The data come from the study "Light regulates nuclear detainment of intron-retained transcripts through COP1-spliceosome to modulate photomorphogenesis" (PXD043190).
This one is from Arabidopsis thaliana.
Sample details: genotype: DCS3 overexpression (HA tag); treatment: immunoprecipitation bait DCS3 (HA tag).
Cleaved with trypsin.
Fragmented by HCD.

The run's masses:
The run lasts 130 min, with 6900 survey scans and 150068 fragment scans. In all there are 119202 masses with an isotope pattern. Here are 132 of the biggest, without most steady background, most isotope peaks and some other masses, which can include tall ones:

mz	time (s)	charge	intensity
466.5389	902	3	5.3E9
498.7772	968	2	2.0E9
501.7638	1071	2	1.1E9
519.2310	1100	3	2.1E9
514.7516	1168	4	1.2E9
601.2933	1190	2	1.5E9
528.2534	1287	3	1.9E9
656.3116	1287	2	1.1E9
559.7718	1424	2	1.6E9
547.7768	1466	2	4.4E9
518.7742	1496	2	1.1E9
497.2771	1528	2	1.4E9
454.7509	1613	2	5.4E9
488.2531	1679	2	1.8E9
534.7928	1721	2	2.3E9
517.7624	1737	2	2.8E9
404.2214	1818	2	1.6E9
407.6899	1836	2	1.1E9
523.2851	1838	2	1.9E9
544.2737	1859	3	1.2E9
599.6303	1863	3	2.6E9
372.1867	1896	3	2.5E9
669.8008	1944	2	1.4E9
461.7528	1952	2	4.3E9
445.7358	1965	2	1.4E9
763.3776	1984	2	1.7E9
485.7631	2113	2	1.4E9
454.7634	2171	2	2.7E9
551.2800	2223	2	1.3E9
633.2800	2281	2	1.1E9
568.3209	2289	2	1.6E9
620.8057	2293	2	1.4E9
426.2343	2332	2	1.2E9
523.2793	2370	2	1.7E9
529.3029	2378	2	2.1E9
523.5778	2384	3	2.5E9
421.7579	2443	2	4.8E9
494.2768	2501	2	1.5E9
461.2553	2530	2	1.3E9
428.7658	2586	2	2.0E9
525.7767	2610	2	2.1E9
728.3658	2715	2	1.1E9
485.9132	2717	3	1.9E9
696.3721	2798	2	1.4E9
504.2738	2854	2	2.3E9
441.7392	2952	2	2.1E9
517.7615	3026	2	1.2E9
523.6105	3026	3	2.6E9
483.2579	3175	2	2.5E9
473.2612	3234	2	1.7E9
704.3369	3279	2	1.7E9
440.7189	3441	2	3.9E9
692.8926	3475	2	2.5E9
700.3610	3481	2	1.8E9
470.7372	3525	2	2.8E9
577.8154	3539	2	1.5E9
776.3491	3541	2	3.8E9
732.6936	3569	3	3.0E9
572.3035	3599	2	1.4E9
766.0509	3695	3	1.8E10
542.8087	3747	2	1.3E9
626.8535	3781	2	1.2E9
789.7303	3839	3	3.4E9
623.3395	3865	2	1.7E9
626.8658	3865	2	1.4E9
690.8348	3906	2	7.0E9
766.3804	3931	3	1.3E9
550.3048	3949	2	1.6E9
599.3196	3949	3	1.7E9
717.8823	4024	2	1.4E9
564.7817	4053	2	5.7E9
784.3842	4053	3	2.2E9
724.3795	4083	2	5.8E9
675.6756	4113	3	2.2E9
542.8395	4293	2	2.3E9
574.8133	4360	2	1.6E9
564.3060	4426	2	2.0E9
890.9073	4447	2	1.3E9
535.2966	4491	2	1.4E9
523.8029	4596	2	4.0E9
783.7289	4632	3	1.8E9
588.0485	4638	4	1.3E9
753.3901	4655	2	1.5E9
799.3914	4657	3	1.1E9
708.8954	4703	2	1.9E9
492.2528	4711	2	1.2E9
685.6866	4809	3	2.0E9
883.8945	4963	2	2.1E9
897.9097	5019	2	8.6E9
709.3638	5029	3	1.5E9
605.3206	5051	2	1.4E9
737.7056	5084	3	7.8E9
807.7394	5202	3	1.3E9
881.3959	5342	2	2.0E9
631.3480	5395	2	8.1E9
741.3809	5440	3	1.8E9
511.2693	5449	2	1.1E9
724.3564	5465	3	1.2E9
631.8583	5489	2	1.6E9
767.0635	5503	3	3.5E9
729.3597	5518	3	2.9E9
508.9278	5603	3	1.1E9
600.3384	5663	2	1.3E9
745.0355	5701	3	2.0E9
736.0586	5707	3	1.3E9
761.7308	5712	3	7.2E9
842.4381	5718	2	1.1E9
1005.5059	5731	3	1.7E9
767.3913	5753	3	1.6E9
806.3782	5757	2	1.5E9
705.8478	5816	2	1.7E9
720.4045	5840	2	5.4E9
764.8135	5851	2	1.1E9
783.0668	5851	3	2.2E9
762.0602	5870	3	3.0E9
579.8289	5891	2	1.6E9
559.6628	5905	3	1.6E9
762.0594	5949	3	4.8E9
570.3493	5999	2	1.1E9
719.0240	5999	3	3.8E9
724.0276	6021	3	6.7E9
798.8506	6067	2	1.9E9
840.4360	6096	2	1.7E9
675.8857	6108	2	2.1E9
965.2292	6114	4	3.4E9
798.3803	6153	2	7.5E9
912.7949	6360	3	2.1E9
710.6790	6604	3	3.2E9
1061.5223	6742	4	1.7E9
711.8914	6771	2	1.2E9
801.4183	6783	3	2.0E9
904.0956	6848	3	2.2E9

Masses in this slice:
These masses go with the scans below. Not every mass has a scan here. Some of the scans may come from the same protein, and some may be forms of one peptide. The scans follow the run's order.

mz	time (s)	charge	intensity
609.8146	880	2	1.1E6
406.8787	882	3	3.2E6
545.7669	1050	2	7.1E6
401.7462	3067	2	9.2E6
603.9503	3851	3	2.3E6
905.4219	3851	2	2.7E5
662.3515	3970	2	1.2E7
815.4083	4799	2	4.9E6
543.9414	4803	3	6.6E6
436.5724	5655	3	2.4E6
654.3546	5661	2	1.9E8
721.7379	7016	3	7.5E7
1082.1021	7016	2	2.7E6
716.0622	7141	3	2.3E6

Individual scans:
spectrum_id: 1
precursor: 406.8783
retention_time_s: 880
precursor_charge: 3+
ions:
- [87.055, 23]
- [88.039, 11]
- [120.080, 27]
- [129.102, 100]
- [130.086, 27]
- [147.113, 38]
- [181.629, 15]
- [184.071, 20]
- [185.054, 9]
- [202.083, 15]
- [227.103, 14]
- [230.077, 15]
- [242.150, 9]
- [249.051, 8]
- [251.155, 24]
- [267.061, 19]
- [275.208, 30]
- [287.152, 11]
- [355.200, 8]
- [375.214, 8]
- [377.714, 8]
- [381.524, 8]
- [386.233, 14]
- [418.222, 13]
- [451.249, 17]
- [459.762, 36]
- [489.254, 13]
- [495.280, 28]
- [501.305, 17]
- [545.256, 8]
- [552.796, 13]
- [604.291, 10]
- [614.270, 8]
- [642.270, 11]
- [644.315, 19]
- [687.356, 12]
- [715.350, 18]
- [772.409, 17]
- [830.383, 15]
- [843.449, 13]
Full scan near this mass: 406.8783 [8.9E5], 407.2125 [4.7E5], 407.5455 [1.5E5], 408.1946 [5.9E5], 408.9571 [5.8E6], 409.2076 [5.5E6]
Candidates:
  NDAFRNPEKK | 99%
Protein: DExH-box ATP-dependent RNA helicase DExH12 (BRR2A, Q9SYP1)
Annotation: 87.055 a1, 88.039 Imm-D, 120.080 Imm-F, 129.102 y1-H2O, 130.086 y1-NH3, 147.113 y1, 202.083 a2, 227.103 int PE, 230.077 b2, 242.150 y4-H2O++, 251.155 y4++, 275.208 y2, 355.200 int PEK, 375.214 int AFR, 377.714 y6-NH3++, 386.233 y6++, 418.222 int FRN, 451.249 y7-NH3++, 459.762 y7++, 489.254 int AFRN, 495.280 y8++, 501.305 y4, 552.796 y9++, 604.291 b5

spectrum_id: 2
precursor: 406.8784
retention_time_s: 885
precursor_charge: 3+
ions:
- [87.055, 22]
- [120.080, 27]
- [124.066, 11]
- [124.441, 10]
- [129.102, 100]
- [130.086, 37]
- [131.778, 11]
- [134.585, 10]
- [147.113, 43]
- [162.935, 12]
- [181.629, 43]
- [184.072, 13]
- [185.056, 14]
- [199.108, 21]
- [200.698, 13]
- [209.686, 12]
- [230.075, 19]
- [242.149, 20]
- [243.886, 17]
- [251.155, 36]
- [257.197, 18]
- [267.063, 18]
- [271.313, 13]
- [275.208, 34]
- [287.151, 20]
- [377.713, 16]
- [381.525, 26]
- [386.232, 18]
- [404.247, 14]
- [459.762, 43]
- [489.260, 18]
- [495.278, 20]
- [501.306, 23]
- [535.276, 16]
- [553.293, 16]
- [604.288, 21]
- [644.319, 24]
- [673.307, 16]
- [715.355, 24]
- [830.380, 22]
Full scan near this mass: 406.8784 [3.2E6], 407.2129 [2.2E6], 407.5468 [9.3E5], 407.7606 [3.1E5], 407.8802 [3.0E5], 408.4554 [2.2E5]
Same precursor as scan 1 and at about the same time. Shared peaks include that scan's b5, y1, y2, y4, y4++, y6++, y7++ and y8++.
Candidates:
  NDAFRNPEKK | 99%
Protein: DExH-box ATP-dependent RNA helicase DExH12 (BRR2A, Q9SYP1)
Annotation: 87.055 a1, 120.080 Imm-F, 129.102 y1-H2O, 130.086 y1-NH3, 147.113 y1, 230.075 b2, 242.149 y4-H2O++, 251.155 y4++, 257.197 y2-H2O, 275.208 y2, 377.713 y6-NH3++, 386.232 y6++, 404.247 y3, 459.762 y7++, 495.278 y8++, 501.306 y4, 604.288 b5

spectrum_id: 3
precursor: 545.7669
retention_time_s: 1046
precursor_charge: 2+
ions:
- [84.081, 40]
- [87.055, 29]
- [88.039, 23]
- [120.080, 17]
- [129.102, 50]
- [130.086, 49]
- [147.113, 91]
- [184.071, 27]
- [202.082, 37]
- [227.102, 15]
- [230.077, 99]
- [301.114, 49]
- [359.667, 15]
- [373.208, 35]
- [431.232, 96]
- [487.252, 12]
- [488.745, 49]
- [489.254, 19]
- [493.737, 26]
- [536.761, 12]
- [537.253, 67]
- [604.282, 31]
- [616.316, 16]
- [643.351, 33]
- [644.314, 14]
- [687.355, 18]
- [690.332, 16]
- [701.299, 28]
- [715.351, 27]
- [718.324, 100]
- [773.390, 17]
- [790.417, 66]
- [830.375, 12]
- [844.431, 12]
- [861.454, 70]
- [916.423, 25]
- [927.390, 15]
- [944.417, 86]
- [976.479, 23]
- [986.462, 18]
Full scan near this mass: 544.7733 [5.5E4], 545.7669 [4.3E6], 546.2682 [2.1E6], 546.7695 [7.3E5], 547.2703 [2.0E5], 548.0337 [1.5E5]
Against scan 1, this peptide measures about 128.09 Da lighter. Recurring here: scan 1's b2, b5 and y1. Shifted by that mass, divided by the ion's charge: scan 1's y4 to 373.208 (y3 here), y8++ to 431.232 (y7++ here), y9++ to 488.745 (y8++ here).
Candidates:
  NDAFRNPEK | 99%
Protein: DExH-box ATP-dependent RNA helicase DExH12 (BRR2A, Q9SYP1)
Annotation: 84.081 Imm-K-NH3, 87.055 a1, 88.039 Imm-D, 120.080 Imm-F, 129.102 y1-H2O, 130.086 y1-NH3, 147.113 y1, 202.082 a2, 227.102 int PE, 230.077 b2, 301.114 b3, 359.667 b6++, 373.208 y3, 431.232 y7++, 487.252 y4, 488.745 y8++, 489.254 int AFRN, 536.761 parent-H2O++, 537.253 parent-NH3++, 604.282 b5, 643.351 y5, 690.332 a6, 701.299 b6-NH3, 718.324 b6, 773.390 y6-NH3, 790.417 y6, 844.431 y7-NH3, 861.454 y7, 916.423 a8, 927.390 b8-NH3, 944.417 b8, 976.479 y8

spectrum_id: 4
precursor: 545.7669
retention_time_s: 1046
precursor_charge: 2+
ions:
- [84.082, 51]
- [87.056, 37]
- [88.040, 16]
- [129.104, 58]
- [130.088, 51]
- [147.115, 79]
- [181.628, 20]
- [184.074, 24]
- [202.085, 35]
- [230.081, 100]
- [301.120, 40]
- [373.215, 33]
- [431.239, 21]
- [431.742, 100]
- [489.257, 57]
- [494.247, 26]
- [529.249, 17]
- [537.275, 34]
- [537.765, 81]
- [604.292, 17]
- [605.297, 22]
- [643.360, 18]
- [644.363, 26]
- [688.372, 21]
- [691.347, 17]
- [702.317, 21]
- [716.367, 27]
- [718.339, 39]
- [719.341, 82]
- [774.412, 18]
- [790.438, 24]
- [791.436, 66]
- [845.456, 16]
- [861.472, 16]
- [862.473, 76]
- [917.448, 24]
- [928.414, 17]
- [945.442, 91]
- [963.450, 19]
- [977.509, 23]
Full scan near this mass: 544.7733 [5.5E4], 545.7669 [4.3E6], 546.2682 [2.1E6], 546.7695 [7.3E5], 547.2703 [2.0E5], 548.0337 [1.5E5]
The same precursor as scan 3 and at about the same time. Shared peaks include scan 3's b3, b5, b6, y1, y3, y5, y7 and y7++.
Candidates:
  NDAFRNPEK | 99%
Protein: DExH-box ATP-dependent RNA helicase DExH12 (BRR2A, Q9SYP1)
Annotation: 84.082 Imm-K-NH3, 87.056 a1, 88.040 Imm-D, 129.104 y1-H2O, 130.088 y1-NH3, 147.115 y1, 202.085 a2, 230.081 b2, 301.120 b3, 373.215 y3, 431.239 y7++, 604.292 b5, 643.360 y5, 718.339 b6, 790.438 y6, 861.472 y7

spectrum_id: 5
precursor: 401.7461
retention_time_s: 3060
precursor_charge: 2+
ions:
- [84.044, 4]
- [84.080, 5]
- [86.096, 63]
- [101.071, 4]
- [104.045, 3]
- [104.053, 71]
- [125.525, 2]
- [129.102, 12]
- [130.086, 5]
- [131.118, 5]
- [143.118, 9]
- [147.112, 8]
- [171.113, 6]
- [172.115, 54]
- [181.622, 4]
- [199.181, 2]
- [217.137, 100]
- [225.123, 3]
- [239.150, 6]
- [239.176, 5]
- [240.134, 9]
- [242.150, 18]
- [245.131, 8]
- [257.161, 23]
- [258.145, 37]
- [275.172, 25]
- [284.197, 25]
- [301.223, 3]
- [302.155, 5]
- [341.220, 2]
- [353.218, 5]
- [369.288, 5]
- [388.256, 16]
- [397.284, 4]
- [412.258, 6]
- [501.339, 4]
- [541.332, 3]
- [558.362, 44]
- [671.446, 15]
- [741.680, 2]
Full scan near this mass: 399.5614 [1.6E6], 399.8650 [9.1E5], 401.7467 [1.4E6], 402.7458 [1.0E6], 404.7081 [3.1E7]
Candidates:
  MLGLIQK | 99%
Protein: DExH-box ATP-dependent RNA helicase DExH12 (BRR2A, Q9SYP1)
Annotation: 84.044 Imm-Q-NH3, 84.080 Imm-K-NH3, 86.096 Imm-L/I, 101.071 Imm-Q, 104.053 Imm-M, 129.102 y1-H2O, 130.086 y1-NH3, 143.118 int LG-CO, 147.112 y1, 171.113 int LG, 217.137 a2, 242.150 int IQ, 245.131 b2, 257.161 y2-H2O, 258.145 y2-NH3, 275.172 y2, 284.197 int LGL, 302.155 b3, 388.256 y3, 397.284 int LGLI, 412.258 int GLIQ, 501.339 y4, 541.332 y5-NH3, 558.362 y5, 671.446 y6

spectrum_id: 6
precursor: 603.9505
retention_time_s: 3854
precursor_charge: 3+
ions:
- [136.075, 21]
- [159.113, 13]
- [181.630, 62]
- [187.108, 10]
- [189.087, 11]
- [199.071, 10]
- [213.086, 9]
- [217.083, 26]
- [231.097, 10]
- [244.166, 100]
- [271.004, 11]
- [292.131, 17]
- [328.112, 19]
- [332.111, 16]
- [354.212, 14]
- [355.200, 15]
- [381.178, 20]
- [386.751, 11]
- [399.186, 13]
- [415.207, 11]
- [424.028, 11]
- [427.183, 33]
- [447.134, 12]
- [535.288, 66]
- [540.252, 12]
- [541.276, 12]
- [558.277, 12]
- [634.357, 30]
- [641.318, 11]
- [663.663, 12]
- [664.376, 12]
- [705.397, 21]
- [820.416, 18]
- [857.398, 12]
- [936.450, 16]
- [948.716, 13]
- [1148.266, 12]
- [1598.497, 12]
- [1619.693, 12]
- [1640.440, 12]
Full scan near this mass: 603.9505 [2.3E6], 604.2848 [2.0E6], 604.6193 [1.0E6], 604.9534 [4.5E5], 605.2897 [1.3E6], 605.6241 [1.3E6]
Candidates:
  EESVLTDTDDAVYQPK | 85%
  anything else | 15%
Protein: DExH-box ATP-dependent RNA helicase DExH12 (BRR2A, Q9SYP1)
Annotation: 136.075 Imm-Y, 159.113 int SV-CO, 187.108 int SV, 189.087 int ES-CO, 199.071 int ES-H2O, 217.083 int ES, 231.097 a2, 244.166 y2, 292.131 int YQ, 328.112 b3-H2O, 332.111 int DTD, 354.212 y3-H2O, 355.200 y3-NH3, 427.183 b4-H2O, 447.134 int DTDD, 535.288 y4, 558.277 b5, 634.357 y5, 641.318 b6-H2O, 705.397 y6, 820.416 y7

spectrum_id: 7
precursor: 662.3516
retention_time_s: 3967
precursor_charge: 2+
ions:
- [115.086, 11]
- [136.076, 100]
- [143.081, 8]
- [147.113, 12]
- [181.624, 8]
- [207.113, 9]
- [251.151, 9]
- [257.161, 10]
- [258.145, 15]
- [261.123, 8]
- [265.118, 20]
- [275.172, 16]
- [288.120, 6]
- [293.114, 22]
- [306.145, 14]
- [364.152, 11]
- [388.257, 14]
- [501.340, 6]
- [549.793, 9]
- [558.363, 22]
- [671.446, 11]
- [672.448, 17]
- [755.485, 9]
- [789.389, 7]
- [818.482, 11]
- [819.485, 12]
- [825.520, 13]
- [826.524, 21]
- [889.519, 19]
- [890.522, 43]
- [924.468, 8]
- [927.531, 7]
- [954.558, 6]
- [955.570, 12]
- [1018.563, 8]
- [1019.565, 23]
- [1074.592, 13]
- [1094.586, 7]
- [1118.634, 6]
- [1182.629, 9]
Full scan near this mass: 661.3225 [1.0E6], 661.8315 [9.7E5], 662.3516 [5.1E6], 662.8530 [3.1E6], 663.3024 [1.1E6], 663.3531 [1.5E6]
Compared with scan 5, this peptide measures about 521.21 Da heavier. Shared peaks include scan 5's y1, y2, y3, y4, y5 and y6.
Candidates:
  AAYEAM(ox)LGLIQK | 99%
Protein: DExH-box ATP-dependent RNA helicase DExH12 (BRR2A, Q9SYP1)
Annotation: 115.086 a2, 136.076 Imm-Y, 143.081 b2, 147.113 y1, 257.161 y2-H2O, 258.145 y2-NH3, 265.118 int YE-CO, 275.172 y2, 293.114 int YE, 306.145 b3, 364.152 int AYE, 388.257 y3, 501.340 y4, 558.363 y5, 671.446 y6, 818.482 y7, 825.520 y8-CH4SO, 889.519 y8, 954.558 y9-CH4SO, 1018.563 y9

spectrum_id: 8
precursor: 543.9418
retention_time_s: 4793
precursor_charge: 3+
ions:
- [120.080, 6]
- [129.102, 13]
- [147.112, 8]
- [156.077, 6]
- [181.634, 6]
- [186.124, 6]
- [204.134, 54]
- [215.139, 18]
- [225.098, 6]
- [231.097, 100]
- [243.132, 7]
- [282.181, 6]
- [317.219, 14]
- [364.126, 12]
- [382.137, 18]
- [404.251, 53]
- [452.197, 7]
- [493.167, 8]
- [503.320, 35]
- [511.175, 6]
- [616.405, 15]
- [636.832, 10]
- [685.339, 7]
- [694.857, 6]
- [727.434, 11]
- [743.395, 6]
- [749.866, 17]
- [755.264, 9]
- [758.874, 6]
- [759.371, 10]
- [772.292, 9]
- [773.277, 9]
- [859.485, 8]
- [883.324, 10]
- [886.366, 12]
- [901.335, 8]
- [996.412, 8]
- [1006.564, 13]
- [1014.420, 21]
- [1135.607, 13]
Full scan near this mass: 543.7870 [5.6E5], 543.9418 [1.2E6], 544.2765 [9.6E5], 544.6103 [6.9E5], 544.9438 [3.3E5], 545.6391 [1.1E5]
Candidates:
  IEN(deam)HEFDQLVSIGK | 98%
Protein: DExH-box ATP-dependent RNA helicase DExH12 (BRR2A, Q9SYP1)
Annotation: 120.080 Imm-F, 129.102 y1-H2O, 147.112 y1, 186.124 y2-H2O, 204.134 y2, 215.139 a2, 243.132 b2, 317.219 y3, 364.126 int EN(deam)H-H2O, 382.137 int EN(deam)H, 404.251 y4, 503.320 y5, 616.405 y6, 636.832 y11++, 685.339 y12-H2O++, 727.434 y7-NH3, 749.866 y13-H2O++, 758.874 y13++, 759.371 y13++ M+1, 859.485 y8, 886.366 b7, 996.412 b8-H2O, 1006.564 y9, 1014.420 b8, 1135.607 y10

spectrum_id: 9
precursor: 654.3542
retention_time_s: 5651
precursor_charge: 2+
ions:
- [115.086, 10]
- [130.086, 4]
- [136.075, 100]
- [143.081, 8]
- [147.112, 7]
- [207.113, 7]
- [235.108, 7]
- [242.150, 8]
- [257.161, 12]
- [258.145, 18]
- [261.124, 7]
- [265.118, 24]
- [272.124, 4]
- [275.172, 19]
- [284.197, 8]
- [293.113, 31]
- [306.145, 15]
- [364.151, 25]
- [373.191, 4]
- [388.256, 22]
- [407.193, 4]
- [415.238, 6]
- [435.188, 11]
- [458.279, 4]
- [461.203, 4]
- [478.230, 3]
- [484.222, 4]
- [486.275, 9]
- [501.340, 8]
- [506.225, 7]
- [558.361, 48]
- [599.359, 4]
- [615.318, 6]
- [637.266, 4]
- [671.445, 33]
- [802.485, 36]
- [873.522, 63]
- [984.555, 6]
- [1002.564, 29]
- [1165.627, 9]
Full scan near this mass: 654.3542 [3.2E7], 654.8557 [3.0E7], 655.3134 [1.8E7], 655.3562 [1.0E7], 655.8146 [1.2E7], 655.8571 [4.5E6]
Against scan 7, this peptide measures about 15.99 Da lighter. The peaks in common include scan 7's b2, b3, y1, y2, y3, y4, y5 and y6. Moved by the same mass: scan 7's y7 to 802.485, y8 to 873.522, y9 to 1002.564.
Candidates:
  AAYEAMLGLIQK | 99%
Protein: DExH-box ATP-dependent RNA helicase DExH12 (BRR2A, Q9SYP1)
Annotation: 115.086 a2, 130.086 y1-NH3, 136.075 Imm-Y, 143.081 b2, 147.112 y1, 207.113 int AY-CO, 235.108 int AY, 242.150 int IQ, 257.161 y2-H2O, 258.145 y2-NH3, 265.118 int YE-CO, 275.172 y2, 284.197 int LGL, 293.113 int YE, 306.145 b3, 364.151 int AYE, 373.191 int AMLG, 388.256 y3, 407.193 a4, 415.238 int MLGL, 435.188 b4, 478.230 a5, 501.340 y4, 506.225 b5, 558.361 y5, 637.266 b6, 671.445 y6, 802.485 y7, 873.522 y8, 984.555 y9-H2O, 1002.564 y9, 1165.627 y10

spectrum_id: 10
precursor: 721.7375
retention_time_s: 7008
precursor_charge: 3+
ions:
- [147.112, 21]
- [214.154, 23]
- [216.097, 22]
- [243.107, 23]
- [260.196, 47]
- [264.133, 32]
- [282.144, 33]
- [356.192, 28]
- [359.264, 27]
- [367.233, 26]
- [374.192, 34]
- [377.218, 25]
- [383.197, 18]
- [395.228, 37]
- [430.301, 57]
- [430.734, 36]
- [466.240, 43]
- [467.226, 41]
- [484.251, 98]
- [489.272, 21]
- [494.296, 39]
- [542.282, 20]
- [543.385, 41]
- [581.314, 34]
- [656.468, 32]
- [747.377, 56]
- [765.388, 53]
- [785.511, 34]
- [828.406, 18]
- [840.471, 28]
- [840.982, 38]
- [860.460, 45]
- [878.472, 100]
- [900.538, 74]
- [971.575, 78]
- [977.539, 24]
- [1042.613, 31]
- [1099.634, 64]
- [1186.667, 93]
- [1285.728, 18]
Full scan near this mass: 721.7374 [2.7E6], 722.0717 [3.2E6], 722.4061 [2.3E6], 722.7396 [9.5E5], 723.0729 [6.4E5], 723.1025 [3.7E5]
Candidates:
  QLGGQPPSIVSGAADEILAVLK | 99%
Protein: DExH-box ATP-dependent RNA helicase DExH12 (BRR2A, Q9SYP1)
Annotation: 147.112 y1, 214.154 a2, 216.097 int SGA, 243.107 int GGQ, 260.196 y2, 282.144 b3-NH3, 356.192 b4, 359.264 y3, 395.228 int PPSI, 430.301 y4, 466.240 b5-H2O, 467.226 b5-NH3, 484.251 b5, 494.296 int PPSIV, 543.385 y5, 656.468 y6, 747.377 b8-H2O, 765.388 b8, 785.511 y7, 860.460 b9-H2O, 878.472 b9, 900.538 y8, 971.575 y9, 977.539 b10, 1042.613 y10, 1099.634 y11, 1186.667 y12, 1285.728 y13

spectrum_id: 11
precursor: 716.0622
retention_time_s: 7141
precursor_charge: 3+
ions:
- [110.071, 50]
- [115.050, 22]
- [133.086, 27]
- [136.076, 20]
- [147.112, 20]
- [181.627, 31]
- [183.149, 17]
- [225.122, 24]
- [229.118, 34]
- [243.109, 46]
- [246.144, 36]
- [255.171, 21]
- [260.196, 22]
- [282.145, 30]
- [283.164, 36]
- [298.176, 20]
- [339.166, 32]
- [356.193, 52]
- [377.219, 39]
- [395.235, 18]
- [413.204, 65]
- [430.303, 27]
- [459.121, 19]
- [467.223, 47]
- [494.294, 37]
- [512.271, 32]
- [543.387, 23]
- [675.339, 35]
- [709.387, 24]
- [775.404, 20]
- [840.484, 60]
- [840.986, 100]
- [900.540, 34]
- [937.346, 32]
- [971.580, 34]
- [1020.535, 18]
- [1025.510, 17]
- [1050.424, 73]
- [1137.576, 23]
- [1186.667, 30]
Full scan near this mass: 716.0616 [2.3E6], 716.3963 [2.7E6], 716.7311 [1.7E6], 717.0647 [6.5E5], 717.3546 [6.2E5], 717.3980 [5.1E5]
Compared with scan 10, the neutral mass is about 17.03 Da lighter. Recurring here: that scan's y1, y2, y4, y5, y8, y9 and y12. Shifted by that mass: that scan's b4 to 339.166, b5 to 467.223.
Candidates:
  (pyro)-QLGGQPPSIVSGAADEILAVLK | 99%
Protein: DExH-box ATP-dependent RNA helicase DExH12 (BRR2A, Q9SYP1)
Annotation: 147.112 y1, 225.122 b2, 243.109 int GGQ, 260.196 y2, 282.145 b3, 298.176 int PSI, 339.166 b4, 356.193 int LGGQ, 430.303 y4, 467.223 b5, 494.294 int PPSIV, 543.387 y5, 840.484 y17++, 840.986 y17++ M+1, 900.540 y8, 971.580 y9, 1186.667 y12

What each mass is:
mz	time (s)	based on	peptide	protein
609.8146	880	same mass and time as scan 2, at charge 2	NDAFRNPEKK	BRR2A
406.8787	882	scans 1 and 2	NDAFRNPEKK	BRR2A
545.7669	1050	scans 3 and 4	NDAFRNPEK	BRR2A
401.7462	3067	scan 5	MLGLIQK	BRR2A
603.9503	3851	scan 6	EESVLTDTDDAVYQPK	BRR2A
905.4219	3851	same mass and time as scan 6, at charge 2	EESVLTDTDDAVYQPK	BRR2A
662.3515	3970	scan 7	AAYEAM(ox)LGLIQK	BRR2A
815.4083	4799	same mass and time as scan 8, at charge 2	IEN(deam)HEFDQLVSIGK	BRR2A
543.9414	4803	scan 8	IEN(deam)HEFDQLVSIGK	BRR2A
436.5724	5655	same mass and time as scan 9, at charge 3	AAYEAMLGLIQK	BRR2A
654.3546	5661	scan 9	AAYEAMLGLIQK	BRR2A
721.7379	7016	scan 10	QLGGQPPSIVSGAADEILAVLK	BRR2A
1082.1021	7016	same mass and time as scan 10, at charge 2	QLGGQPPSIVSGAADEILAVLK	BRR2A
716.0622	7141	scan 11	(pyro)-QLGGQPPSIVSGAADEILAVLK	BRR2A

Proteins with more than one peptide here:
- Scans 1, 2, 3, 4, 5, 6, 7, 8, 9, 10 and 11: 7 peptides of DExH-box ATP-dependent RNA helicase DExH12 (BRR2A, Q9SYP1). These scans cover residues 98-113, 119-162 and 172-185 of its 2171 residues.